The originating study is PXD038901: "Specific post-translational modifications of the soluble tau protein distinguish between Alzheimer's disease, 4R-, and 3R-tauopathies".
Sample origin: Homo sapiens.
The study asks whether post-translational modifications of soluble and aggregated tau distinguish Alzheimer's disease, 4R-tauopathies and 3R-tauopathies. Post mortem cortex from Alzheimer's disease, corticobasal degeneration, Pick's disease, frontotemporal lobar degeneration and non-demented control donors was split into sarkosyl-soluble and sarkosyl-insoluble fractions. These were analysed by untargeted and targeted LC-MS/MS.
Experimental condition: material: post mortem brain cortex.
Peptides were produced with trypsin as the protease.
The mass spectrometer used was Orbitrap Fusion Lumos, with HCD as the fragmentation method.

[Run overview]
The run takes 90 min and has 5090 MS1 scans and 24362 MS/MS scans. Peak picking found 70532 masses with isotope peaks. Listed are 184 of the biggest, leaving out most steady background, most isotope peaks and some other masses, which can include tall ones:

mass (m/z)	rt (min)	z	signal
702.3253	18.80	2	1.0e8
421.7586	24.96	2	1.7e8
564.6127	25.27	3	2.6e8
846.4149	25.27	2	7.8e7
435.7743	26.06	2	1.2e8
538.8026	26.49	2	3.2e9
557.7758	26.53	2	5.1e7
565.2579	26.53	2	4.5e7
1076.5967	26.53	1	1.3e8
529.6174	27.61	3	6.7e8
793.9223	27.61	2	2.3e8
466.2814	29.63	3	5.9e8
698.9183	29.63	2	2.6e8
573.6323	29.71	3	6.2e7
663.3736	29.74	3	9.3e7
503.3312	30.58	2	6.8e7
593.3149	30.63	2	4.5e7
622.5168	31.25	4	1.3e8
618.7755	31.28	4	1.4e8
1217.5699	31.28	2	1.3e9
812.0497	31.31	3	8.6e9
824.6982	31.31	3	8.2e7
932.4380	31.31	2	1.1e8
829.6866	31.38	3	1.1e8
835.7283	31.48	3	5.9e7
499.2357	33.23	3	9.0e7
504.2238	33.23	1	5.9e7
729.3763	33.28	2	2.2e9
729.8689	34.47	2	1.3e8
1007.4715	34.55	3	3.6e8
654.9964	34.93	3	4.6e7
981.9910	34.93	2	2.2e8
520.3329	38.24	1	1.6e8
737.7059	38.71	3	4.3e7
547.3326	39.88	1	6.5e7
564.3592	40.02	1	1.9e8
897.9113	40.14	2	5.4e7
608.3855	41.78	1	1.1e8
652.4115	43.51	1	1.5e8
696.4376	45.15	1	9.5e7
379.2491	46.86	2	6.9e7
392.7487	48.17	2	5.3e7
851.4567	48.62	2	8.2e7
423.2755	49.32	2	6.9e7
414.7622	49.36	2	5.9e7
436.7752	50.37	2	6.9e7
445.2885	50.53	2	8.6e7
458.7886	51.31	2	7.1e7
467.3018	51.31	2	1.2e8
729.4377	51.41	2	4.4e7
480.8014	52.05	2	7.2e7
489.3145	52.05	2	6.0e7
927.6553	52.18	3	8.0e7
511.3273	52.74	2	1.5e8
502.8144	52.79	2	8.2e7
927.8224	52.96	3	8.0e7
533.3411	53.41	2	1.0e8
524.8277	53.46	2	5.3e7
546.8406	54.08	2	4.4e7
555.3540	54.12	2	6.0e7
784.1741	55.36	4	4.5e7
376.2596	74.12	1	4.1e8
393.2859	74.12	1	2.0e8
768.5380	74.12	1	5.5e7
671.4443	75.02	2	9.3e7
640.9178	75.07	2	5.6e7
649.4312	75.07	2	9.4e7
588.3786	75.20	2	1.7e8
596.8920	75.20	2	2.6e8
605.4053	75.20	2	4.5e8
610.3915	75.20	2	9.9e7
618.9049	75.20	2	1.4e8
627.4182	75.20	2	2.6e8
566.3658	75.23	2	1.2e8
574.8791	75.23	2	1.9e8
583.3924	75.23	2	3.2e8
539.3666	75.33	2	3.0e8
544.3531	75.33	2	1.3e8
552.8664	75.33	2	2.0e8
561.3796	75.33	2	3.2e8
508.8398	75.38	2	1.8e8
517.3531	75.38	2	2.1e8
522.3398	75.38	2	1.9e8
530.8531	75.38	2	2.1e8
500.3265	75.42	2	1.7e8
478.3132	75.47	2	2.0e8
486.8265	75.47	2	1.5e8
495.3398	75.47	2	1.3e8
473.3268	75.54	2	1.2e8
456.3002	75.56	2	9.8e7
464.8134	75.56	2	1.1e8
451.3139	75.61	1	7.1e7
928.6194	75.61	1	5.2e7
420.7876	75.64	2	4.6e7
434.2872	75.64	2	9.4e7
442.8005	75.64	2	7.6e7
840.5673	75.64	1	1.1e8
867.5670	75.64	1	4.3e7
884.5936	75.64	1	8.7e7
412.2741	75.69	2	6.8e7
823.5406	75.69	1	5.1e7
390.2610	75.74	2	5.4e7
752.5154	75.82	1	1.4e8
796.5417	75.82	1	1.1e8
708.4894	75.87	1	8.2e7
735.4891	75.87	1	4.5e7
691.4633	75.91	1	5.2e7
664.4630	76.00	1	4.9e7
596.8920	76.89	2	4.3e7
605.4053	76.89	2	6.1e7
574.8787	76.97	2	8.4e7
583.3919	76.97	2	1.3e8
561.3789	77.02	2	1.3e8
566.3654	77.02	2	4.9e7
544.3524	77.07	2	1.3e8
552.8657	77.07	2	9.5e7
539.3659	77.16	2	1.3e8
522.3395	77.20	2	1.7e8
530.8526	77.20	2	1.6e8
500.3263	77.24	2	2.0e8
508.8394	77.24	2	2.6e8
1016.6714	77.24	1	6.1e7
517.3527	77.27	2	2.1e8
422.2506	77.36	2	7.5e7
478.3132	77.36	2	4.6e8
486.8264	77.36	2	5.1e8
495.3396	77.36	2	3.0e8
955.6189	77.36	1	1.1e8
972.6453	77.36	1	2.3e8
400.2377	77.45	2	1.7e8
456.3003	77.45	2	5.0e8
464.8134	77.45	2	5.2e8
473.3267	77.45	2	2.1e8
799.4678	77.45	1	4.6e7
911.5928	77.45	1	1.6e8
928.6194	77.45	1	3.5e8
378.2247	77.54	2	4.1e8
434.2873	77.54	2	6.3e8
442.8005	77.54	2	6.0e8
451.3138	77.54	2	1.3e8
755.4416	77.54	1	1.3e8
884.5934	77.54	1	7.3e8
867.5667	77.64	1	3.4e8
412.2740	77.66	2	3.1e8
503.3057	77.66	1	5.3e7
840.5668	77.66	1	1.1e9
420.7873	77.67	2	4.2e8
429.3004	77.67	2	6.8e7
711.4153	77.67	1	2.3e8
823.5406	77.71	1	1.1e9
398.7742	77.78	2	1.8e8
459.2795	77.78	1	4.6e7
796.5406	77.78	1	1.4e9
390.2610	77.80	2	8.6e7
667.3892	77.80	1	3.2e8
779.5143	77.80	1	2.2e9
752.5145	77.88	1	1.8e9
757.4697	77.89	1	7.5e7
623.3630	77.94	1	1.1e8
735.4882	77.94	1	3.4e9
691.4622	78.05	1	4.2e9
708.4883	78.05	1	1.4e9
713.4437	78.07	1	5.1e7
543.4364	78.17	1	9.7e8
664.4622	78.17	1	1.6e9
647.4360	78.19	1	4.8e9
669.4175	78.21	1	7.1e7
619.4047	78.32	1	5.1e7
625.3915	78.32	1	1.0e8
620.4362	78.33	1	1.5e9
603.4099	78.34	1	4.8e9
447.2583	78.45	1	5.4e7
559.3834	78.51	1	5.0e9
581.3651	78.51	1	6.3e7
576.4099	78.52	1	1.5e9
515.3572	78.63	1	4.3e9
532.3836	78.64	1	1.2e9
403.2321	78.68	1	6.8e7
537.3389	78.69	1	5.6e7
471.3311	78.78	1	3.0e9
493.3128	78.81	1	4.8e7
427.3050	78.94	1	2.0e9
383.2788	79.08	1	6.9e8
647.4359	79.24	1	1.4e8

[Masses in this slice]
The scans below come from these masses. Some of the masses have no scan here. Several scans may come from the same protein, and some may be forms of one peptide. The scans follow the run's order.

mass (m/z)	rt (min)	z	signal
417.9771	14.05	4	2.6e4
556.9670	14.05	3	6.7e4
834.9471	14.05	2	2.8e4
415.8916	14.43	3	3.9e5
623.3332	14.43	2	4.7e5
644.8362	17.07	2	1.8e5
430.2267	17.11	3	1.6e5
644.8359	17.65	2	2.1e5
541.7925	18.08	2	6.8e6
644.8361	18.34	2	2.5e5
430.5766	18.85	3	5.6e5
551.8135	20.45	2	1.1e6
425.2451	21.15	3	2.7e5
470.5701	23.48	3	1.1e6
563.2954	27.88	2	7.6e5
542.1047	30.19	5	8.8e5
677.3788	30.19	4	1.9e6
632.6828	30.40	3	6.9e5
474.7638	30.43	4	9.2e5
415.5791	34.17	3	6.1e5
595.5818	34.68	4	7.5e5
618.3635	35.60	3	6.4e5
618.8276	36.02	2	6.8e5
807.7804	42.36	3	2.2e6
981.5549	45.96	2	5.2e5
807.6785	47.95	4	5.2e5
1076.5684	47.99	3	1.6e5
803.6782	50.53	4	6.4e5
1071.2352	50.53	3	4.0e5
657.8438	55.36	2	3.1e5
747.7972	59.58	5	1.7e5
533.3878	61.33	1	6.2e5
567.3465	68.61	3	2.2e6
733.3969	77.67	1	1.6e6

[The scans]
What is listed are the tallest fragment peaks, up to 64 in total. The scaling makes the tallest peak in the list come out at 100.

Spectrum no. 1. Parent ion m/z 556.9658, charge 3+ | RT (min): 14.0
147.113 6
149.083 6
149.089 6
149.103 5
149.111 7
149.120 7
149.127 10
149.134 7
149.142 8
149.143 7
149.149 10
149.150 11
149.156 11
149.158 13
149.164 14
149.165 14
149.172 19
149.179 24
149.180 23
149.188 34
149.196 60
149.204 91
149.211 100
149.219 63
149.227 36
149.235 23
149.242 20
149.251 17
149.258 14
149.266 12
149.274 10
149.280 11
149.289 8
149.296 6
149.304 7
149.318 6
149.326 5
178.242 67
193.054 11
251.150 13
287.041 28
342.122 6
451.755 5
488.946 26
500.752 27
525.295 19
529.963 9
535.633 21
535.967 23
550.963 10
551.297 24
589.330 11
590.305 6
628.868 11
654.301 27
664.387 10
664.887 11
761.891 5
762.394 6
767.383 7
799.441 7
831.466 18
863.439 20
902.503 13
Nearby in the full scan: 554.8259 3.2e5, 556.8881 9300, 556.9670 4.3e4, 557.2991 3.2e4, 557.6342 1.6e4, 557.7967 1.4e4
ID: M[+15.9949]GHAGAIIAGGKGGAKEK - 90%
Source protein: Succinate--CoA ligase [ADP/GDP-forming] subunit alpha, mitochondrial (SUCLG1, P53597)
Marked peaks:
* 654.301 = b7+
* 488.946 = y16+++
* 535.967 = p-CH4SO+++ isotope
* 535.633 = p-CH4SO+++
* 831.466 = y9+
* 902.503 = y10+
* 628.868 = y14++
* 589.330 = y6+
* 664.887 = y15++ isotope
* 550.963 = p-H2O+++
* 664.387 = y15++
* 767.383 = b8+
* 147.113 = y1+
* 342.122 = b3+
* 762.394 = b17++ isotope
* 590.305 = b7-CH4SO+
* 451.755 = y10++
* 761.891 = b17++

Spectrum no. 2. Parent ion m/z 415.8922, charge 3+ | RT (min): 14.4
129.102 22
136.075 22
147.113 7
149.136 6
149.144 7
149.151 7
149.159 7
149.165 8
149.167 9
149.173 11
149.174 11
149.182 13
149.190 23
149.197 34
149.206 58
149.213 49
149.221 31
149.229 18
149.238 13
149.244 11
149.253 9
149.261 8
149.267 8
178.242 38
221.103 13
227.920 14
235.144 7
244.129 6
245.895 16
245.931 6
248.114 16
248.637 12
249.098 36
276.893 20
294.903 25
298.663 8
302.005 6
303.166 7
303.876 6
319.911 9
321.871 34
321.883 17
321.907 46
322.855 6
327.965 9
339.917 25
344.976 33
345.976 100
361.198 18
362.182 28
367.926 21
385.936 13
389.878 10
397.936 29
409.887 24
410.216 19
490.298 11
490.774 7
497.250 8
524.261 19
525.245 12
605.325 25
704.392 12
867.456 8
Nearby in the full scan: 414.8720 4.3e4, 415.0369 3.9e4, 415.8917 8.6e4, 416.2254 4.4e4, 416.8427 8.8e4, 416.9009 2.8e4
ID: QHLYVDKNTK - 99%
Source protein: Succinate--CoA ligase [ADP/GDP-forming] subunit alpha, mitochondrial (SUCLG1, P53597)
Marked peaks:
* 249.098 = b2-NH3+
* 362.182 = b3-NH3+
* 605.325 = y5+
* 409.887 = p-H2O+++
* 129.102 = y1-H2O+
* 136.075 = imm(Y)
* 410.216 = p-NH3+++
* 524.261 = b4-H2O+
* 361.198 = b3-H2O+
* 248.114 = b2-H2O+
* 525.245 = b4-NH3+
* 704.392 = y6+
* 490.298 = y4+
* 867.456 = y7+
* 147.113 = y1+
* 303.166 = y5++
* 490.774 = y8++

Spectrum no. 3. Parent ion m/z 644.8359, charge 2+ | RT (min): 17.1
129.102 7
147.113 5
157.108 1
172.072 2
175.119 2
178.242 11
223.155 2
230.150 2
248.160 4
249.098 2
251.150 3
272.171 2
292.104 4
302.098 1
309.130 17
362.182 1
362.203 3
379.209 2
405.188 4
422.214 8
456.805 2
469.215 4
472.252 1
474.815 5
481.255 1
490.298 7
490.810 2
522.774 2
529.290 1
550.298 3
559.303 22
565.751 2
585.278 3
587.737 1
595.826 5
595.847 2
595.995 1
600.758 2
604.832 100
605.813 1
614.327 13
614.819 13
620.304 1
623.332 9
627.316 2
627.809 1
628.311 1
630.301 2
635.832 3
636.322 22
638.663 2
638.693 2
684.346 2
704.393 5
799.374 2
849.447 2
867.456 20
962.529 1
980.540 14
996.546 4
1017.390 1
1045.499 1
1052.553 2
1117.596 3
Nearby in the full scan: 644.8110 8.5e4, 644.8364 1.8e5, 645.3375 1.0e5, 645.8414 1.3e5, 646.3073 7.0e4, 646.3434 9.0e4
Relative to scan 2, the neutral mass is about 43.00 Da heavier. Recurring here: scan 2's y1+, y4+, y6+ and y7+.
ID: [+43.0058]-QHLYVDKNTK - 90%
Source protein: Succinate--CoA ligase [ADP/GDP-forming] subunit alpha, mitochondrial (SUCLG1, P53597)
Marked peaks:
* 559.303 = y9++
* 636.322 = p-NH3++
* 867.456 = y7+
* 309.130 = b2+
* 980.540 = y8+
* 422.214 = b3+
* 129.102 = y1-H2O+
* 490.298 = y4+
* 704.393 = y6+
* 147.113 = y1+
* 292.104 = b2-NH3+
* 405.188 = b3-NH3+
* 248.160 = y2+
* 362.203 = y3+
* 251.150 = internal-HL
* 635.832 = p-H2O++
* 550.298 = y9-H2O++
* 585.278 = b4+
* 1117.596 = y9+
* 799.374 = b6+
* 849.447 = y7-H2O+
* 684.346 = b5+
* 172.072 = b1+
* 230.150 = y2-H2O+
* 223.155 = internal-HL-CO
* 962.529 = y8-H2O+

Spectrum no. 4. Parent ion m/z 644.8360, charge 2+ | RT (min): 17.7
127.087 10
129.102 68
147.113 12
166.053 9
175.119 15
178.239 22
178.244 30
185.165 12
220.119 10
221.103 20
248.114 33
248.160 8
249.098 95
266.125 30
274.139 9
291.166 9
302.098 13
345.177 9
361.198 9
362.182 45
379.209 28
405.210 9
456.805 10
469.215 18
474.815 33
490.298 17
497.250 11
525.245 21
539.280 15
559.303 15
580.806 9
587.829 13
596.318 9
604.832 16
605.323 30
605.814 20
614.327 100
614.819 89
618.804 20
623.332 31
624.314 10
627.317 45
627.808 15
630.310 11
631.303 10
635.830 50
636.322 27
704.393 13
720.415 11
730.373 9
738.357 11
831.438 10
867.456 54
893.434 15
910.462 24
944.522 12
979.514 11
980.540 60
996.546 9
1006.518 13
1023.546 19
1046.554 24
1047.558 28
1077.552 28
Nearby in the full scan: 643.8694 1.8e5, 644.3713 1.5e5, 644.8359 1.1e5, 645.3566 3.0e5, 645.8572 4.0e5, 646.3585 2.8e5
ID: unassigned

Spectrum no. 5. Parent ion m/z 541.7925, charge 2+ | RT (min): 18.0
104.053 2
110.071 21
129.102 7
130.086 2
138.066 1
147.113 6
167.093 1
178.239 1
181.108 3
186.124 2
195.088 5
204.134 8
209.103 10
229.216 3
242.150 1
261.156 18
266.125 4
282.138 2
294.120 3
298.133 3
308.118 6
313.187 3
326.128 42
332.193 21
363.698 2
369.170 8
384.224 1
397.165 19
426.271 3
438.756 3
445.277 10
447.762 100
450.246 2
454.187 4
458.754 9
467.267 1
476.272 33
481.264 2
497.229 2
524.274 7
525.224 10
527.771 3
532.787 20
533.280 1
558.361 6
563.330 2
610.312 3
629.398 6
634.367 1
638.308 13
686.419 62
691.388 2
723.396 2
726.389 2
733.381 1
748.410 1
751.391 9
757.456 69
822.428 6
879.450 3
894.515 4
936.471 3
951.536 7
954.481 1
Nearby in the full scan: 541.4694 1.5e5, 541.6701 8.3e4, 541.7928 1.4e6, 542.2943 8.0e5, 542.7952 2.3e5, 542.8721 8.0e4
ID: MGHAGAIIAGGK - 99%
Source protein: Succinate--CoA ligase [ADP/GDP-forming] subunit alpha, mitochondrial (SUCLG1, P53597)
Marked peaks:
* 447.762 = y10++
* 757.456 = y9+
* 686.419 = y8+
* 326.128 = b3+
* 476.272 = y11++
* 110.071 = imm(H)
* 332.193 = y4+
* 532.787 = p-H2O++
* 397.165 = b4+
* 261.156 = y3+
* 638.308 = b7+
* 445.277 = y5+
* 525.224 = b6+
* 209.103 = internal-HA
* 751.391 = b8+
* 369.170 = a4+
* 204.134 = y2+
* 129.102 = y1-H2O+
* 951.536 = y11+
* 308.118 = b3-H2O+
* 558.361 = y6+
* 629.398 = y7+
* 822.428 = b9+
* 147.113 = y1+
* 195.088 = internal-GH
* 454.187 = b5+
* 266.125 = internal-GHA
* 894.515 = y10+
* 936.471 = b11+
* 313.187 = internal-AGAI
* 879.450 = b10+
* 298.133 = a3+
* 610.312 = a7+
* 181.108 = internal-HA-CO
* 186.124 = y2-H2O+
* 130.086 = y1-NH3+
* 104.053 = imm(M)
* 723.396 = a8+
* 497.229 = a6+
* 533.280 = p-NH3++
* 242.150 = internal-GAI
* 167.093 = internal-GH-CO
* 733.381 = b8-H2O+

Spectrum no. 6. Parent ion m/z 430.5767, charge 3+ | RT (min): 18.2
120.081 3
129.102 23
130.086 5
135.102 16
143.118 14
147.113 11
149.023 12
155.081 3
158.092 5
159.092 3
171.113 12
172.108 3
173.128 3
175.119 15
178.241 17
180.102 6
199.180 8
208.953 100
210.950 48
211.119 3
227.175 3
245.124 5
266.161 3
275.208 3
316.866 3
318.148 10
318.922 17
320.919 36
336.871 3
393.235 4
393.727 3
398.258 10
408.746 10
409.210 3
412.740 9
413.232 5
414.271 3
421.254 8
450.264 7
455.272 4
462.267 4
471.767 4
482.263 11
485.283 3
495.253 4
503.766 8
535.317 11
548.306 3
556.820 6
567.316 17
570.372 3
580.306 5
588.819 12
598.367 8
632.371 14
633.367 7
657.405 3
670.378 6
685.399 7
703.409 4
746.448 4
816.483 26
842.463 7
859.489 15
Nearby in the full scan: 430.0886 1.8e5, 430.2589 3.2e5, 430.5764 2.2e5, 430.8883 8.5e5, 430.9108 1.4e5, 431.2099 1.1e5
ID: [+43.0058]-IGIM[+15.9949]PGHIHKK - 30%
Source protein: Succinate--CoA ligase [ADP/GDP-forming] subunit alpha, mitochondrial (SUCLG1, P53597), if the peptide is right
Marked peaks:
* 816.483 = y7+
* 129.102 = a1+
* 567.316 = y10++
* 147.113 = y1+
* 535.317 = y10-CH4SO++
* 482.263 = y8++
* 408.746 = y7++
* 450.264 = y8-CH4SO++
* 130.086 = y1-NH3+
* 275.208 = y2+

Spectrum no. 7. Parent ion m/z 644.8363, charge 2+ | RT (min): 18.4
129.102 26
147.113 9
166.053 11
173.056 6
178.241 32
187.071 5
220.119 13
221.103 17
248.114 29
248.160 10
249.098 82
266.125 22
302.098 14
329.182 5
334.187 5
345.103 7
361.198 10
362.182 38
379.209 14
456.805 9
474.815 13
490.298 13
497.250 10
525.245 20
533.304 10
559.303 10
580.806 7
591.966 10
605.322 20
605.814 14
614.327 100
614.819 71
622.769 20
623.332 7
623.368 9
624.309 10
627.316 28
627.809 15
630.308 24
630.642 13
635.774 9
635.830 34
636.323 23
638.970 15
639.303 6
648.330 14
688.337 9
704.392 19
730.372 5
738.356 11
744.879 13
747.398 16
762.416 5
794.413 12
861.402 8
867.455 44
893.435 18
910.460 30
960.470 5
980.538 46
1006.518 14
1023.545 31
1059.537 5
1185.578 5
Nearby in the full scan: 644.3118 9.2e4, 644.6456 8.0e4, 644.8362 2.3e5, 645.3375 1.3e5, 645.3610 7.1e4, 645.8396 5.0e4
Against scan 2, this peptide measures about 43.00 Da heavier. The peaks in common include scan 2's y1+. Shifted by that mass: that scan's y4+ to 533.304, y5+ to 648.330, y6+ to 747.398, y7+ to 910.460.
ID: QHLYVDK[+43.0058]NTK - 80%
Source protein: Succinate--CoA ligase [ADP/GDP-forming] subunit alpha, mitochondrial (SUCLG1, P53597), if the peptide is right
Marked peaks:
* 249.098 = b2-NH3+
* 362.182 = b3-NH3+
* 635.830 = p-H2O++
* 1023.545 = y8+
* 910.460 = y7+
* 248.114 = b2-H2O+
* 129.102 = y1-H2O+
* 636.323 = p-NH3++
* 266.125 = b2+
* 525.245 = b4-NH3+
* 893.435 = y7-NH3+
* 747.398 = y6+
* 379.209 = b3+
* 1006.518 = y8-NH3+
* 648.330 = y5+
* 738.356 = b6-H2O+
* 248.160 = y2+
* 361.198 = b3-H2O+
* 533.304 = y4+
* 624.309 = b5-NH3+
* 147.113 = y1+
* 580.806 = y9++
* 623.332 = b5-H2O+
* 730.372 = y6-NH3+

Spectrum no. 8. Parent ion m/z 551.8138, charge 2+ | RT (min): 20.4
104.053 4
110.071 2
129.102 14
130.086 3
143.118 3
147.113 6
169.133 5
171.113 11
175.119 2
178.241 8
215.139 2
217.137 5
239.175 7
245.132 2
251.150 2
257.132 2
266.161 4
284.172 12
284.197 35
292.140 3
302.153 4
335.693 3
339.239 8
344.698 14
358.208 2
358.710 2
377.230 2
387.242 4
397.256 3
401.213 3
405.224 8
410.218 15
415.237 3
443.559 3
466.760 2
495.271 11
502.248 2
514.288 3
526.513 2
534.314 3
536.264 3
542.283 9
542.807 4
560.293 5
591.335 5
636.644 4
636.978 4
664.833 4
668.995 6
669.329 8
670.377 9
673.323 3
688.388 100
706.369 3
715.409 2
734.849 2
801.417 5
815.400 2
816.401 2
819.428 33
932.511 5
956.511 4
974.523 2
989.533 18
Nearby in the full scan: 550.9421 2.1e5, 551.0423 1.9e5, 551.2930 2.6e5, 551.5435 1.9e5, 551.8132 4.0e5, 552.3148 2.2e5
ID: IGIMPGHIHK - 99%
Source protein: Succinate--CoA ligase [ADP/GDP-forming] subunit alpha, mitochondrial (SUCLG1, P53597)
Marked peaks:
* 688.388 = y6+
* 284.197 = b3+
* 819.428 = y7+
* 989.533 = y9+
* 410.218 = y7++
* 344.698 = y6++
* 129.102 = y1-H2O+
* 284.172 = y2+
* 495.271 = y9++
* 171.113 = b2+
* 542.283 = internal-PGHIH
* 405.224 = internal-PGHI
* 147.113 = y1+
* 591.335 = y5+
* 932.511 = y8+
* 217.137 = internal-IM-CO
* 104.053 = imm(M)
* 302.153 = internal-GIM
* 542.807 = p-H2O++
* 266.161 = y2-H2O+
* 956.511 = b9+
* 387.242 = a4+
* 397.256 = y3+
* 534.314 = y4+
* 706.369 = b7+
* 415.237 = b4+
* 130.086 = y1-NH3+
* 292.140 = internal-PGH
* 143.118 = a2+
* 110.071 = imm(H)
* 245.132 = internal-IM
* 466.760 = y8++
* 251.150 = internal-HI

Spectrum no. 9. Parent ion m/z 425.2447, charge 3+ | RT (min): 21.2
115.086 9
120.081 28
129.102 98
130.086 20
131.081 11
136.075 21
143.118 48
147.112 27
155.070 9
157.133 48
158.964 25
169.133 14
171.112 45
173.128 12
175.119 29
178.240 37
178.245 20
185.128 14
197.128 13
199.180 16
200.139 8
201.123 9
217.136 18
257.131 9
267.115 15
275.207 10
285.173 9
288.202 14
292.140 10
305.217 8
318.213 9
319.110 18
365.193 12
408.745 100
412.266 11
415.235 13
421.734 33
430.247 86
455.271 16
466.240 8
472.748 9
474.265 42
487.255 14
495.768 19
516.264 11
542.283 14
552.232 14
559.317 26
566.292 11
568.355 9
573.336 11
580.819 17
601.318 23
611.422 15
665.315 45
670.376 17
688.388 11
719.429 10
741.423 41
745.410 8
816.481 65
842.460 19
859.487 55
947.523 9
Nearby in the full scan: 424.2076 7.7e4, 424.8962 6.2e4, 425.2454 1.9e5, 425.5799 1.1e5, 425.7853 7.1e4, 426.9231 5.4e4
Against scan 8, this peptide measures about 171.10 Da heavier. Recurring here: that scan's b2+, b4+ and y1+. Moved by the same mass, divided by the ion's charge: scan 8's y2+ to 455.271 (y3+ here), y3+ to 568.355 (y4+ here), y6+ to 859.487 (y7+ here), y6++ to 430.247 (y7++ here), y7++ to 495.768 (y8++ here).
ID: IGIMPGHIHK[+43.0058]K - 85%
Source protein: Succinate--CoA ligase [ADP/GDP-forming] subunit alpha, mitochondrial (SUCLG1, P53597)
Marked peaks:
* 129.102 = y1-H2O+
* 430.247 = y7++
* 859.487 = y7+
* 143.118 = a2+
* 171.112 = b2+
* 421.734 = y7-NH3++
* 147.112 = y1+
* 130.086 = y1-NH3+
* 495.768 = y8++
* 842.460 = y7-NH3+
* 580.819 = y10++
* 455.271 = y3+
* 542.283 = internal-PGHIH
* 487.255 = y8-NH3++
* 415.235 = b4+
* 688.388 = y5-NH3+
* 292.140 = internal-PGH
* 568.355 = y4+
* 318.213 = y2+
* 745.410 = y6-NH3+

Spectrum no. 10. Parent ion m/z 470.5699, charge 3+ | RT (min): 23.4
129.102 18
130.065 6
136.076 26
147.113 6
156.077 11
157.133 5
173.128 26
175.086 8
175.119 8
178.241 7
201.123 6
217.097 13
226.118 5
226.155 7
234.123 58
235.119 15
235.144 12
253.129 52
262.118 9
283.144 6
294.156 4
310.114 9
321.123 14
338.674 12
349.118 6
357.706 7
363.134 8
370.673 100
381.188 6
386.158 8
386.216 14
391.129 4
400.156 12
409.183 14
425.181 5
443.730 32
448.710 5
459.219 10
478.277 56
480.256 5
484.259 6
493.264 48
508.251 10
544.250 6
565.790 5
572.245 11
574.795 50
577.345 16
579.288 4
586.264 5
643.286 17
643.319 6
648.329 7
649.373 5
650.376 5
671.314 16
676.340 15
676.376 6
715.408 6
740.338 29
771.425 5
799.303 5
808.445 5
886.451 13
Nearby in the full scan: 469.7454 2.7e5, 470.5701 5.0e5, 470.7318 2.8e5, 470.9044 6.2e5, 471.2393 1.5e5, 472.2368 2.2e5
ID: NFYVDGHVPKPH - 99%
Source protein: Ferredoxin-2, mitochondrial (FDX2, Q6P4F2)
Marked peaks:
* 234.123 = a2+
* 478.277 = y4+
* 253.129 = y2+
* 574.795 = y10++
* 493.264 = y9++
* 443.730 = y8++
* 136.076 = imm(Y)
* 577.345 = y5+
* 235.119 = y2-H2O+
* 409.183 = internal-VDGH
* 386.216 = y7++
* 886.451 = y8+
* 156.077 = y1+
* 262.118 = b2+
* 310.114 = internal-DGH
* 357.706 = y6++
* 226.155 = internal-PK
* 648.329 = y11++
* 484.259 = y9-H2O++
* 565.790 = y10-H2O++
* 771.425 = y7+
* 425.181 = b3+
* 294.156 = internal-GHV
* 579.288 = b10++

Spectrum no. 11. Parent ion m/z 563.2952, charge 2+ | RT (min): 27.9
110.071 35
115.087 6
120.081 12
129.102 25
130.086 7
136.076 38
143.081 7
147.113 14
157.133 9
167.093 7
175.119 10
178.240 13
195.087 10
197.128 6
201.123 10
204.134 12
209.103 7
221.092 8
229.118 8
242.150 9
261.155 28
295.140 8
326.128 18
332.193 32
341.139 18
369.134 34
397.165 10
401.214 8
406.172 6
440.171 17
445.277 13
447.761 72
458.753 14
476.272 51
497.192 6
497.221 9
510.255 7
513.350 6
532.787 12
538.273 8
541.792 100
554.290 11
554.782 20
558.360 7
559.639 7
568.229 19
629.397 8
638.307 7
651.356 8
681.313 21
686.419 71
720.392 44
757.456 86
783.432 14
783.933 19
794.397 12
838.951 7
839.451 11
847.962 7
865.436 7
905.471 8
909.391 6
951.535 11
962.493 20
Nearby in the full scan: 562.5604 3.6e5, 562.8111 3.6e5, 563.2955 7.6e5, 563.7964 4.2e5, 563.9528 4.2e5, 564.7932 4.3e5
Relative to scan 5, the neutral mass is about 43.01 Da heavier. Shared peaks include scan 5's y5+, y6+, y7+, y8+, y9+, y10++, y11+ and y11++. Moved by the same mass: that scan's b3+ to 369.134, b4+ to 440.171, b5+ to 497.192, b6+ to 568.229, b7+ to 681.313.
ID: [+43.0058]-MGHAGAIIAGGK - 90%
Source protein: Succinate--CoA ligase [ADP/GDP-forming] subunit alpha, mitochondrial (SUCLG1, P53597)
Marked peaks:
* 757.456 = y9+
* 447.761 = y10++
* 686.419 = y8+
* 476.272 = y11++
* 110.071 = imm(H)
* 369.134 = b3+
* 332.193 = y4+
* 261.155 = y3+
* 129.102 = y1-H2O+
* 681.313 = b7+
* 554.782 = p-NH3++
* 568.229 = b6+
* 341.139 = a3+
* 440.171 = b4+
* 147.113 = y1+
* 445.277 = y5+
* 794.397 = b8+
* 204.134 = y2+
* 951.535 = y11+
* 554.290 = p-H2O++
* 195.087 = internal-GH
* 242.150 = internal-GAI
* 629.397 = y7+
* 865.436 = b9+
* 558.360 = y6+
* 167.093 = internal-GH-CO
* 130.086 = y1-NH3+
* 209.103 = internal-HA
* 497.192 = b5+

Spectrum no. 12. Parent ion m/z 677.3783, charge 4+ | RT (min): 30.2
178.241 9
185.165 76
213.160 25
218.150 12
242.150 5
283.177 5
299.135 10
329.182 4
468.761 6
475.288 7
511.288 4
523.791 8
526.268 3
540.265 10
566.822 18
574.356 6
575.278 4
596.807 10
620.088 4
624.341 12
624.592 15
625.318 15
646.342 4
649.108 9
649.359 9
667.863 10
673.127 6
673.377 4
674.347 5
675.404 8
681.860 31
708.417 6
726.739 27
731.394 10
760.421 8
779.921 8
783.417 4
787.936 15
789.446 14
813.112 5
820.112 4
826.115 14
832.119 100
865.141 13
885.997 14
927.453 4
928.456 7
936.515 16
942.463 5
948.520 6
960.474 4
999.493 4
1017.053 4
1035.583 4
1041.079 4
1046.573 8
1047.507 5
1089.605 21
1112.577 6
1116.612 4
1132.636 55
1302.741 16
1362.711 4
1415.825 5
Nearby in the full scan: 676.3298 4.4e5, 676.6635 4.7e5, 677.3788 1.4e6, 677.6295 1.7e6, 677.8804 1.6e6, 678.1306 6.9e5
ID: LVGGTTPGKGGQTHLGLPVFNTVKEAK - 99%
Source protein: Succinate--CoA ligase [ADP/GDP-forming] subunit alpha, mitochondrial (SUCLG1, P53597)
Marked peaks:
* 832.119 = y25+++
* 185.165 = a2+
* 1132.636 = y10+
* 726.739 = y21+++
* 213.160 = b2+
* 1089.605 = y21++
* 566.822 = y10++
* 1302.741 = y12+
* 936.515 = y8+
* 624.592 = y25++++ isotope
* 787.936 = b17++
* 789.446 = y7+
* 885.997 = b19++
* 865.141 = y26+++
* 218.150 = y2+
* 624.341 = y25++++
* 731.394 = b16++
* 649.108 = y26++++
* 649.359 = y26++++ isotope
* 760.421 = y22+++
* 675.404 = y6+
* 475.288 = y4+
* 574.356 = y5+
* 708.417 = y13++
* 948.520 = y18++
* 673.127 = p-NH3++++
* 468.761 = y8++
* 813.112 = y24+++
* 283.177 = internal-PGK
* 1415.825 = y13+
* 673.377 = p-NH3++++ isotope
* 646.342 = b14++
* 511.288 = b6-H2O+
* 329.182 = y3-H2O+
* 1041.079 = y20++
* 1035.583 = y9+
* 1116.612 = b23++

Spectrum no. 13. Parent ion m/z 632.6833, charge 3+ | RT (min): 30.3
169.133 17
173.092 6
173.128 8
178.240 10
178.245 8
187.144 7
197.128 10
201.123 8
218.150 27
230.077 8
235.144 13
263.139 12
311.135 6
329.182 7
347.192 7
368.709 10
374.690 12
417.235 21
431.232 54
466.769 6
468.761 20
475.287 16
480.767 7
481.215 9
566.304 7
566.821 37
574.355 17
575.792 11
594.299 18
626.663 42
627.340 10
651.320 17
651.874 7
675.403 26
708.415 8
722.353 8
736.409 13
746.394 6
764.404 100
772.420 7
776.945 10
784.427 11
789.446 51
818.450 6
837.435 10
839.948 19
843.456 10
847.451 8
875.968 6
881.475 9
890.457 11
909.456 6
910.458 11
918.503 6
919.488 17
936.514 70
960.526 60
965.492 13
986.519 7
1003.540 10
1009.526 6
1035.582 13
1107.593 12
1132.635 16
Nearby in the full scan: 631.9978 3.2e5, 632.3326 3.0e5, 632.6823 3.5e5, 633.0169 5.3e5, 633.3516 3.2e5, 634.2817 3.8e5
Against scan 12, the neutral mass is about 810.46 Da lighter. The peaks in common include that scan's y6+, y7+, y8+, y8++, y9+, y10+, y10++ and y13++. Moved by the same mass, divided by the ion's charge: that scan's b19++ to 480.767 (b10++ here).
ID: GGQTHLGLPVFNTVKEAK - 99%
Source protein: Succinate--CoA ligase [ADP/GDP-forming] subunit alpha, mitochondrial (SUCLG1, P53597)
Marked peaks:
* 764.404 = b8+
* 936.514 = y8+
* 960.526 = b10+
* 431.232 = b9++
* 789.446 = y7+
* 566.821 = y10++
* 218.150 = y2+
* 675.403 = y6+
* 468.761 = y8++
* 839.948 = b16++
* 594.299 = b6+
* 169.133 = internal-PV-CO
* 919.488 = y8-NH3+
* 574.355 = y5+
* 651.320 = b7+
* 1132.635 = y10+
* 475.287 = y4+
* 1035.582 = y9+
* 736.409 = a8+
* 1107.593 = b11+
* 197.128 = internal-PV
* 776.945 = y14++
* 481.215 = b5+
* 708.415 = y13++
* 201.123 = y2-NH3+
* 651.874 = y12++
* 347.192 = y3+
* 772.420 = y7-NH3+
* 480.767 = b10++
* 329.182 = y3-H2O+
* 566.304 = a6+
* 746.394 = b8-H2O+
* 918.503 = y8-H2O+

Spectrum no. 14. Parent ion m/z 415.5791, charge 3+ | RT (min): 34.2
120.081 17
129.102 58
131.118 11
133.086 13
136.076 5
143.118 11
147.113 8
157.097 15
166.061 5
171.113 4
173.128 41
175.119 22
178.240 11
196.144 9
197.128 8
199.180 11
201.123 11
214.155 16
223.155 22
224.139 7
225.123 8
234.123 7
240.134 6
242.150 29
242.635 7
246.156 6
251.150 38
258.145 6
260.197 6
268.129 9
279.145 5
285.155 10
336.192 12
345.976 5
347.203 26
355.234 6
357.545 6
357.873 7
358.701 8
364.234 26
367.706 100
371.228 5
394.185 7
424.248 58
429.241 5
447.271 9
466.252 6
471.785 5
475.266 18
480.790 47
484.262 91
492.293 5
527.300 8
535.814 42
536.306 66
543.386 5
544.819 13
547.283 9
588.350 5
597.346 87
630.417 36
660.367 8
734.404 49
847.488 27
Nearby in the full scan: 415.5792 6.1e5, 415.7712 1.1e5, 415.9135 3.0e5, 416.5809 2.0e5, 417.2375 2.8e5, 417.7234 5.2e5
ID: [+43.0058]-LQILHIHTAR - 90%
Source protein: Vesicle-fusing ATPase (NSF, P46459)
Marked peaks:
* 367.706 = y6++
* 484.262 = y4+
* 597.346 = y5+
* 536.306 = y9-NH3++
* 129.102 = a1+
* 424.248 = y7++
* 734.404 = y6+
* 480.790 = y8++
* 535.814 = b9++
* 251.150 = internal-LH
* 242.150 = internal-QI
* 847.488 = y7+
* 364.234 = internal-ILH
* 347.203 = y3+
* 175.119 = y1+
* 223.155 = internal-LH-CO
* 214.155 = internal-QI-CO
* 157.097 = b1+
* 544.819 = y9++
* 285.155 = b2+
* 268.129 = b2-NH3+
* 358.701 = y6-H2O++
* 527.300 = b9-NH3++
* 242.635 = y4++
* 234.123 = y4-NH3++
* 466.252 = y4-H2O+
* 246.156 = y2+
* 355.234 = internal-QIL
* 492.293 = internal-QILH
* 471.785 = y8-H2O++

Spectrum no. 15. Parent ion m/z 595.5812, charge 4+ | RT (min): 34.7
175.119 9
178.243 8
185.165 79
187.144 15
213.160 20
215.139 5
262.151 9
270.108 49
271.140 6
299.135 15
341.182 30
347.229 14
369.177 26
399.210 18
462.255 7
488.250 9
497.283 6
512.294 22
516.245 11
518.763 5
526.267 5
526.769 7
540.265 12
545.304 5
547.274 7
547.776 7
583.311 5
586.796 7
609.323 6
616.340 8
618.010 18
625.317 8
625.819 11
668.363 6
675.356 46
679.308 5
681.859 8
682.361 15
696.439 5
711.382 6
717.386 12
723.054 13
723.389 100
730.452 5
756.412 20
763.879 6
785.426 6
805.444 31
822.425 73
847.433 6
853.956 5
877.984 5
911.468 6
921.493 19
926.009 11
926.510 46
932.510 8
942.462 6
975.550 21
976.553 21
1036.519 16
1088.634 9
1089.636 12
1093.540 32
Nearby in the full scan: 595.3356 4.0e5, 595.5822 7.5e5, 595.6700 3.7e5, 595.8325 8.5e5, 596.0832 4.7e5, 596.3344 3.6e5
Compared with scan 12, this peptide measures about 327.19 Da lighter. Shared peaks include scan 12's b2+. Shifted by that mass: scan 12's y7+ to 462.255 (y4+ here), y8+ to 609.323 (y5+ here), y10+ to 805.444 (y7+ here), y12+ to 975.550 (y9+ here), y13+ to 1088.634 (y10+ here).
ID: LVGGTTPGKGGQTHLGLPVFN[+0.9840]TVK - 90%
Source protein: Succinate--CoA ligase [ADP/GDP-forming] subunit alpha, mitochondrial (SUCLG1, P53597)
Marked peaks:
* 185.165 = a2+
* 805.444 = y7+
* 976.553 = y9+ isotope
* 975.550 = y9+
* 756.412 = y14++
* 213.160 = b2+
* 347.229 = y3+
* 723.054 = y22+++
* 1089.636 = y10+ isotope
* 926.009 = y18++
* 1088.634 = y10+
* 462.255 = y4+
* 609.323 = y5+

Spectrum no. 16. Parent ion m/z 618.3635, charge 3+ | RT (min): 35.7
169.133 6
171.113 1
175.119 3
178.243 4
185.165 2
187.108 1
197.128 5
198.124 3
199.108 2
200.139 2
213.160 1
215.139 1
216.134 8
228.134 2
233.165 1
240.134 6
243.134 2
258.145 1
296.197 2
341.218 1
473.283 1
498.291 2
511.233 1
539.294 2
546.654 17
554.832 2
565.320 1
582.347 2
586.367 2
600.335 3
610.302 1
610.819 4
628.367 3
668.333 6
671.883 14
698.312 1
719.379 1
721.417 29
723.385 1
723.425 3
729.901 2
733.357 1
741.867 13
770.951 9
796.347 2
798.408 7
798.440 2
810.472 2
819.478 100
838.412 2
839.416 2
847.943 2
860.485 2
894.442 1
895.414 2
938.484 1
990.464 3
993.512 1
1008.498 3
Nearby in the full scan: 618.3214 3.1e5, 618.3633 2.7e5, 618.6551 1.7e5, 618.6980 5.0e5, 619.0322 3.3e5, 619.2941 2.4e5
ID: SKPVVSFIAGLTAPPGRR - 99%
Source protein: Succinate--CoA ligase [ADP/GDP-forming] subunit alpha, mitochondrial (SUCLG1, P53597)
Marked peaks:
* 819.478 = y16++
* 721.417 = y14++
* 546.654 = y16+++
* 671.883 = y13++
* 770.951 = y15++
* 216.134 = b2+
* 169.133 = internal-PV-CO
* 197.128 = internal-PV
* 175.119 = y1+
* 628.367 = y12++
* 198.124 = b2-H2O+
* 296.197 = internal-PVV
* 498.291 = y10++
* 554.832 = y11++
* 810.472 = y16-H2O++
* 582.347 = y5+
* 199.108 = b2-NH3+
* 171.113 = internal-GL
* 565.320 = y5-NH3+
* 215.139 = internal-LT
* 187.108 = internal-VS

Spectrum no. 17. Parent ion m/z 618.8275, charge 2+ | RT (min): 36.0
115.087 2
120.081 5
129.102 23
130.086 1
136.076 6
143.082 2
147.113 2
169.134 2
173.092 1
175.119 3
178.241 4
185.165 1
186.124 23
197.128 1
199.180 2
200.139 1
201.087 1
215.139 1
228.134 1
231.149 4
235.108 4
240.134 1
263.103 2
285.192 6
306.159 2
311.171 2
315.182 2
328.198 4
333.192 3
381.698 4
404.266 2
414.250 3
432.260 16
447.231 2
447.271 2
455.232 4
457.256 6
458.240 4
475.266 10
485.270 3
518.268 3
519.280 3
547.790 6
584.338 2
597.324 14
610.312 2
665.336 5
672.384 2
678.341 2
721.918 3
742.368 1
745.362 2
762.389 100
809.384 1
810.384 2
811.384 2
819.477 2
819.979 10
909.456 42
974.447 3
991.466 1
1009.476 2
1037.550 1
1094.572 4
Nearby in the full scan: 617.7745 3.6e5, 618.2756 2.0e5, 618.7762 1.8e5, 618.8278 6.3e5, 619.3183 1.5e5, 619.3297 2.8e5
ID: [+43.0058]-VGKFPFAANSR - 85%
Source protein: Dihydrolipoyl dehydrogenase, mitochondrial (DLD, P09622)
Marked peaks:
* 762.389 = y7+
* 909.456 = y8+
* 186.124 = internal-GK
* 475.266 = b4+
* 457.256 = b4-H2O+
* 547.790 = y10++
* 665.336 = y6+
* 120.081 = imm(F)
* 1094.572 = y10+
* 455.232 = y8++
* 381.698 = y7++
* 458.240 = b4-NH3+
* 328.198 = b3+
* 175.119 = y1+
* 333.192 = internal-GKF
* 518.268 = y5+
* 519.280 = y9++
* 311.171 = b3-NH3+
* 115.087 = a1+
* 447.271 = a4+
* 447.231 = y4+
* 143.082 = b1+
* 745.362 = y7-NH3+
* 610.312 = p-NH3++
* 1037.550 = y9+

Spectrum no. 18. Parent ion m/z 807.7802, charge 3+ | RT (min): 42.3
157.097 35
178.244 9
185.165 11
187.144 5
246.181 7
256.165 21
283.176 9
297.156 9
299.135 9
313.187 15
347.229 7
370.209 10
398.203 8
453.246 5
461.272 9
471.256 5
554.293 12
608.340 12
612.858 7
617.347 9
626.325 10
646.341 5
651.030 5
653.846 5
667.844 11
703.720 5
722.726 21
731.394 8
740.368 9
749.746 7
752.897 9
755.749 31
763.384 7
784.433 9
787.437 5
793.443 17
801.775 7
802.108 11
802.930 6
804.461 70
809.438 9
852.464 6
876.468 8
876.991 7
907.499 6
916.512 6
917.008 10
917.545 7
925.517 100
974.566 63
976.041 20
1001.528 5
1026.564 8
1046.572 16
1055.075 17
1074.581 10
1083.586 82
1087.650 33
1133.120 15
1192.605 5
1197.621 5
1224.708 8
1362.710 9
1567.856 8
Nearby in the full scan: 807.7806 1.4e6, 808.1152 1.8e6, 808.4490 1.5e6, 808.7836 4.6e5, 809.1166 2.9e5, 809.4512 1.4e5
ID: [+43.0058]-LVGGTTPGKGGQTHLGLPVFNTVK - 85%
Source protein: Succinate--CoA ligase [ADP/GDP-forming] subunit alpha, mitochondrial (SUCLG1, P53597)
Marked peaks:
* 925.517 = y18++
* 1083.586 = y22++
* 804.461 = y7+
* 974.566 = y9+
* 157.097 = b1+
* 1087.650 = y10+
* 755.749 = y23+++
* 256.165 = b2+
* 722.726 = y22+++
* 976.041 = y19++
* 1055.075 = y21++
* 1046.572 = y21-NH3++
* 313.187 = b3+
* 1133.120 = y23++
* 554.293 = b6-H2O+
* 608.340 = y5+
* 802.108 = p-NH3+++
* 667.844 = b14++
* 917.008 = y18-NH3++
* 1074.581 = y22-H2O++
* 370.209 = b4+
* 283.176 = internal-PGK
* 784.433 = y15++
* 809.438 = b17++
* 461.272 = y4+
* 752.897 = b16++
* 1224.708 = y11+
* 1026.564 = y20++
* 1567.856 = y15+
* 876.991 = y17++
* 612.858 = y11++
* 347.229 = y3+
* 917.545 = y8+
* 246.181 = y2+
* 801.775 = p-H2O+++
* 916.512 = y18-H2O++
* 907.499 = b19++
* 1197.621 = b13+
* 471.256 = b5+
* 787.437 = y7-NH3+
* 703.720 = y21+++
* 453.246 = b5-H2O+

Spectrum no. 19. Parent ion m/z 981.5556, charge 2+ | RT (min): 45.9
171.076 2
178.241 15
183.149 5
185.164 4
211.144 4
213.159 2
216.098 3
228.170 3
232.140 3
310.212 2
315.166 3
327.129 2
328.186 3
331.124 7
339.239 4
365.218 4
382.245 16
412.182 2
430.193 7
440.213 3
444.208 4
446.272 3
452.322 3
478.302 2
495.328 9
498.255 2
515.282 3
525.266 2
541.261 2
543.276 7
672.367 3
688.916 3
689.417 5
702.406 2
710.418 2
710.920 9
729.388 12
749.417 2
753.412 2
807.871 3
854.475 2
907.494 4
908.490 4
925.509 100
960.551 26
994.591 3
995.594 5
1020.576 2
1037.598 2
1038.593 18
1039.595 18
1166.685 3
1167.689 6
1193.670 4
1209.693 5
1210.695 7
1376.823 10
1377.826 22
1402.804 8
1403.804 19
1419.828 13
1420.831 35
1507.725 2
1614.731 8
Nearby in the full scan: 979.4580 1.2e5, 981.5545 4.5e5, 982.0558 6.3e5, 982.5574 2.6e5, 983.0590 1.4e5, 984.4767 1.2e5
ID: no peptide assigned

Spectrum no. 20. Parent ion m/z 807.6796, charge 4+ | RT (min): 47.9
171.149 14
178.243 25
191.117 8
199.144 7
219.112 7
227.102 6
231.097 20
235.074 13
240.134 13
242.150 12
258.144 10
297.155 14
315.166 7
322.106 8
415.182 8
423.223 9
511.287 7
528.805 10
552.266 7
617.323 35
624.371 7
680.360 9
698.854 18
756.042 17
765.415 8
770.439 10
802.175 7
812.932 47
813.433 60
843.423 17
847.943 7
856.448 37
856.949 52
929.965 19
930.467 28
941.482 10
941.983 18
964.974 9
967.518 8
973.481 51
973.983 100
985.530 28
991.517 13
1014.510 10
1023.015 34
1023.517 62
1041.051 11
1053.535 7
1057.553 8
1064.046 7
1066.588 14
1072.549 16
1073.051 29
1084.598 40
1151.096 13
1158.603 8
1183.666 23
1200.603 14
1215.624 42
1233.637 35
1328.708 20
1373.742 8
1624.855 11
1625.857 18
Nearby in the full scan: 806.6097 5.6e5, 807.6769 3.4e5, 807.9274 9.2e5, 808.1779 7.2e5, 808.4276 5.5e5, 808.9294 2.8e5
ID: EKISALQSAGVVVSM[+15.9949]SPAQLGTTIYKEFEK - 99%
Source protein: Succinate--CoA ligase [ADP/GDP-forming] subunit alpha, mitochondrial (SUCLG1, P53597)
Marked peaks:
* 973.983 = y17++ isotope
* 1023.517 = y18++ isotope
* 813.433 = y14++ isotope
* 856.949 = y15++ isotope
* 973.481 = y17++
* 812.932 = y14++
* 1215.624 = y10+
* 1084.598 = b11+
* 856.448 = y15++
* 1023.015 = y18++
* 1073.051 = y19++ isotope
* 930.467 = y16++ isotope
* 985.530 = b10+
* 1183.666 = b12+
* 1328.708 = y11+
* 929.965 = y16++
* 1625.857 = y14+ isotope
* 941.983 = b19-NH3++
* 843.423 = y6+
* 1072.549 = y19++
* 1066.588 = b11-H2O+
* 171.149 = internal-VV-CO
* 297.155 = internal-PAQ
* 240.134 = b2-H2O+
* 235.074 = internal-SM[+15.9949]
* 242.150 = internal-LQ
* 1624.855 = y14+
* 941.482 = b19-H2O++
* 258.144 = b2+
* 1014.510 = y18-NH3++
* 770.439 = b7+
* 964.974 = y17-NH3++
* 423.223 = y3+
* 680.360 = y5+
* 1158.603 = y9+
* 967.518 = b10-H2O+
* 1057.553 = y8+
* 322.106 = internal-SM[+15.9949]S
* 1064.046 = y19-NH3++
* 624.371 = b6-H2O+
* 199.144 = internal-VV
* 511.287 = b5-H2O+
* 315.166 = internal-SAGV
* 552.266 = y4+

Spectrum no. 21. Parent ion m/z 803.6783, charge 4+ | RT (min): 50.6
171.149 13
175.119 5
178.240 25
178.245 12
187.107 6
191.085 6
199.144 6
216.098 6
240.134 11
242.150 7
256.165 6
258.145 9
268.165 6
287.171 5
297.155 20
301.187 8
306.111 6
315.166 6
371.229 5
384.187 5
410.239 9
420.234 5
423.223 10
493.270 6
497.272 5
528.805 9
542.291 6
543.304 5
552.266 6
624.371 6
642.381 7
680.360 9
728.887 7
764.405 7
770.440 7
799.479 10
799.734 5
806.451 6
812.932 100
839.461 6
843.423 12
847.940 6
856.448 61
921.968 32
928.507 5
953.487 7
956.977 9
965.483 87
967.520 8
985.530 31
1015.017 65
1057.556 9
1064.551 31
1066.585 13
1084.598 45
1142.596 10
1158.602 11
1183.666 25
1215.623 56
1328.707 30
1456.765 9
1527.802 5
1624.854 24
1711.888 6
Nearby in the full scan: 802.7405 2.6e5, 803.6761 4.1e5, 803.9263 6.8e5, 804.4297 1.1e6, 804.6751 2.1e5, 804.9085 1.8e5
Against scan 20, the neutral mass is about 16.01 Da lighter. The peaks in common include that scan's y6+, y8+, y9+, y10+, y11+, y14+, y14++ and y15++. Shifted by that mass, divided by the ion's charge: scan 20's y16++ to 921.968, y17++ to 965.483, y18++ to 1015.017, y19++ to 1064.551.
ID: EKISALQSAGVVVSMSPAQLGTTIYKEFEK - 99%
Source protein: Succinate--CoA ligase [ADP/GDP-forming] subunit alpha, mitochondrial (SUCLG1, P53597)
Marked peaks:
* 812.932 = y14++
* 965.483 = y17++
* 1015.017 = y18++
* 856.448 = y15++
* 1215.623 = y10+
* 1084.598 = b11+
* 921.968 = y16++
* 1064.551 = y19++
* 985.530 = b10+
* 1328.707 = y11+
* 1183.666 = b12+
* 1624.854 = y14+
* 297.155 = internal-PAQ
* 171.149 = internal-VV-CO
* 1066.585 = b11-H2O+
* 843.423 = y6+
* 1158.602 = y9+
* 240.134 = b2-H2O+
* 423.223 = y3+
* 1142.596 = y21++
* 1057.556 = y8+
* 410.239 = internal-PAQL
* 1456.765 = y12+
* 680.360 = y5+
* 956.977 = y17-NH3++
* 258.145 = b2+
* 967.520 = b10-H2O+
* 770.440 = b7+
* 764.405 = y13++
* 728.887 = y12++
* 242.150 = internal-LQ
* 642.381 = b6+
* 199.144 = internal-VV
* 1711.888 = y15+
* 493.270 = b10++
* 216.098 = internal-QS
* 315.166 = internal-SAGV
* 624.371 = b6-H2O+
* 187.107 = internal-VS
* 306.111 = internal-SMS
* 542.291 = y14+++
* 256.165 = internal-GVV
* 847.940 = y15-NH3++
* 552.266 = y4+
* 839.461 = b8-H2O+
* 1527.802 = y13+
* 420.234 = b8-H2O++
* 371.229 = b3+
* 384.187 = internal-SPAQ
* 928.507 = b9+

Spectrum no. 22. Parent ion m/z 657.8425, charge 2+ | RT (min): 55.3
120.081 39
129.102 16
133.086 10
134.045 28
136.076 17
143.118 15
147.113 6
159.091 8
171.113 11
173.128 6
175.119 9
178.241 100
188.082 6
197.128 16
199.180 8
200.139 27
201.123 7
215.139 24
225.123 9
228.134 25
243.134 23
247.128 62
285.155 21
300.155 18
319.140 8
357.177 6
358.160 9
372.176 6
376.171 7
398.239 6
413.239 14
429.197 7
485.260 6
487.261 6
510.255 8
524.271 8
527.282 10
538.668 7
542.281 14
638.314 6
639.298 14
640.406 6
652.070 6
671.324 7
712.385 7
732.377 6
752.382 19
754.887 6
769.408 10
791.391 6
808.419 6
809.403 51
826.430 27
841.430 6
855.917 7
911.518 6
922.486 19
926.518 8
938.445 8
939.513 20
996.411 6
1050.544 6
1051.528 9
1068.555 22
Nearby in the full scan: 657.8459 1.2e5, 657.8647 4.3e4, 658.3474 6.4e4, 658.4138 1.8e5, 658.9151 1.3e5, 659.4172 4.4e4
ID: NLGLEELGIELD - 99%
Source protein: Dihydrolipoyl dehydrogenase, mitochondrial (DLD, P09622)
Marked peaks:
* 247.128 = y2+
* 809.403 = b8-NH3+
* 134.045 = y1+
* 200.139 = a2+
* 826.430 = b8+
* 228.134 = b2+
* 215.139 = internal-LE-CO
* 243.134 = internal-LE
* 1068.555 = b10+
* 285.155 = b3+
* 939.513 = b9+
* 752.382 = b7-NH3+
* 922.486 = b9-NH3+
* 300.155 = internal-GLE
* 143.118 = internal-LG-CO
* 413.239 = internal-LGLE
* 639.298 = b6-NH3+
* 171.113 = internal-LG
* 527.282 = b5+
* 769.408 = b7+
* 225.123 = internal-LE-H2O
* 358.160 = y3-H2O+
* 1051.528 = b10-NH3+
* 510.255 = b5-NH3+
* 376.171 = y3+
* 429.197 = internal-GLEE
* 1050.544 = b10-H2O+
* 911.518 = a9+
* 372.176 = internal-LEE
* 398.239 = b4+
* 808.419 = b8-H2O+
* 638.314 = b6-H2O+
* 485.260 = internal-LEEL

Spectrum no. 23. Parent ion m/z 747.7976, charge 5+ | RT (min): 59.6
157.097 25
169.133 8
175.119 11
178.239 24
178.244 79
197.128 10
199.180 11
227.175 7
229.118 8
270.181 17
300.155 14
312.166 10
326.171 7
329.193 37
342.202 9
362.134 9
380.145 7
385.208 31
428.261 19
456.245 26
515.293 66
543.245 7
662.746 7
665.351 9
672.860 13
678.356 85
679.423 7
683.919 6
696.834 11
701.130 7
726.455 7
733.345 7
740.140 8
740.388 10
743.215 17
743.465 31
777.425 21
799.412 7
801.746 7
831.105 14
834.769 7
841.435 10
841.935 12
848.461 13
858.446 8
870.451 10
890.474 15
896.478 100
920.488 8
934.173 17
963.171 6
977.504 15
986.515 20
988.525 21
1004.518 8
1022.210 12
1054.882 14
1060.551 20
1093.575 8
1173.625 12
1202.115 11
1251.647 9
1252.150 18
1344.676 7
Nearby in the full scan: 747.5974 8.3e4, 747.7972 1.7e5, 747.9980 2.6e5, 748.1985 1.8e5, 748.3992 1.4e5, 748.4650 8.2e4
ID: SIAAMLELSSIGGGGRAARRPPEGHPTPRPASPEPGR at M+2 - 60%
Source protein: Caskin-1 (CASKIN1, Q8WXD9), if the peptide is right
Marked peaks:
* 329.193 = y3+
* 1252.150 = y24++
* 841.935 = y16++ isotope
* 1173.625 = b12+
* 175.119 = y1+
* 312.166 = y3-NH3+
* 841.435 = y16++
* 1344.676 = b15+

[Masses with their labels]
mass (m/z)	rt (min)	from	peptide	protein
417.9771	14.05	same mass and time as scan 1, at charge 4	M[+15.9949]GHAGAIIAGGKGGAKEK	SUCLG1
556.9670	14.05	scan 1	M[+15.9949]GHAGAIIAGGKGGAKEK	SUCLG1
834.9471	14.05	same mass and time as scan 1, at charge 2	M[+15.9949]GHAGAIIAGGKGGAKEK	SUCLG1
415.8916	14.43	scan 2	QHLYVDKNTK	SUCLG1
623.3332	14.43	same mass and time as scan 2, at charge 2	QHLYVDKNTK	SUCLG1
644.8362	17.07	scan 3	[+43.0058]-QHLYVDKNTK	SUCLG1
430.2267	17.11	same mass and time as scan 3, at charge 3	[+43.0058]-QHLYVDKNTK	SUCLG1
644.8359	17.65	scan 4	unknown	-
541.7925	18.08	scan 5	MGHAGAIIAGGK	SUCLG1
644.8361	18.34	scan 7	QHLYVDK[+43.0058]NTK (uncertain)	SUCLG1, if the peptide is right
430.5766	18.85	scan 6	[+43.0058]-IGIM[+15.9949]PGHIHKK (only a guess)	SUCLG1, if the peptide is right
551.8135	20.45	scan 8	IGIMPGHIHK	SUCLG1
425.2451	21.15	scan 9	IGIMPGHIHK[+43.0058]K	SUCLG1
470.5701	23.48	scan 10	NFYVDGHVPKPH	FDX2
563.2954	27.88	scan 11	[+43.0058]-MGHAGAIIAGGK	SUCLG1
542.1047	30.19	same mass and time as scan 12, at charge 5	LVGGTTPGKGGQTHLGLPVFNTVKEAK	SUCLG1
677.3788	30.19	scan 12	LVGGTTPGKGGQTHLGLPVFNTVKEAK	SUCLG1
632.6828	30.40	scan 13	GGQTHLGLPVFNTVKEAK	SUCLG1
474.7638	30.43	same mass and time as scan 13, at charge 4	GGQTHLGLPVFNTVKEAK	SUCLG1
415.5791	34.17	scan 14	[+43.0058]-LQILHIHTAR	NSF
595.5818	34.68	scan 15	LVGGTTPGKGGQTHLGLPVFN[+0.9840]TVK	SUCLG1
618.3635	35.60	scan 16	SKPVVSFIAGLTAPPGRR	SUCLG1
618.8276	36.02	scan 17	[+43.0058]-VGKFPFAANSR	DLD
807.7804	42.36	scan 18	[+43.0058]-LVGGTTPGKGGQTHLGLPVFNTVK	SUCLG1
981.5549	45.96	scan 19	unknown	-
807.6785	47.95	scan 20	EKISALQSAGVVVSM[+15.9949]SPAQLGTTIYKEFEK	SUCLG1
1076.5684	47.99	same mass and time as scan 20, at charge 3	EKISALQSAGVVVSM[+15.9949]SPAQLGTTIYKEFEK	SUCLG1
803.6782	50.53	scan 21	EKISALQSAGVVVSMSPAQLGTTIYKEFEK	SUCLG1
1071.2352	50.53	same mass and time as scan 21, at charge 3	EKISALQSAGVVVSMSPAQLGTTIYKEFEK	SUCLG1
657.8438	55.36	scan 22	NLGLEELGIELD	DLD
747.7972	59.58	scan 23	SIAAMLELSSIGGGGRAARRPPEGHPTPRPASPEPGR at M+2 (uncertain)	CASKIN1, if the peptide is right
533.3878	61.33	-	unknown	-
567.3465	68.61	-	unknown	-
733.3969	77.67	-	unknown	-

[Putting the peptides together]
- Scans 1, 2, 3, 5, 8, 9, 11, 12, 13, 15, 16, 18, 20 and 21: 10 peptides of Succinate--CoA ligase [ADP/GDP-forming] subunit alpha, mitochondrial (SUCLG1, P53597). These scans cover residues 48-57, 82-108, 183-193 and 279-342 of its 346 residues. Scans 6 and 7 may belong here too.
- Scans 17 and 22: 2 peptides of Dihydrolipoyl dehydrogenase, mitochondrial (DLD, P09622). These scans cover residues 321-332 and 418-428 of its 509 residues.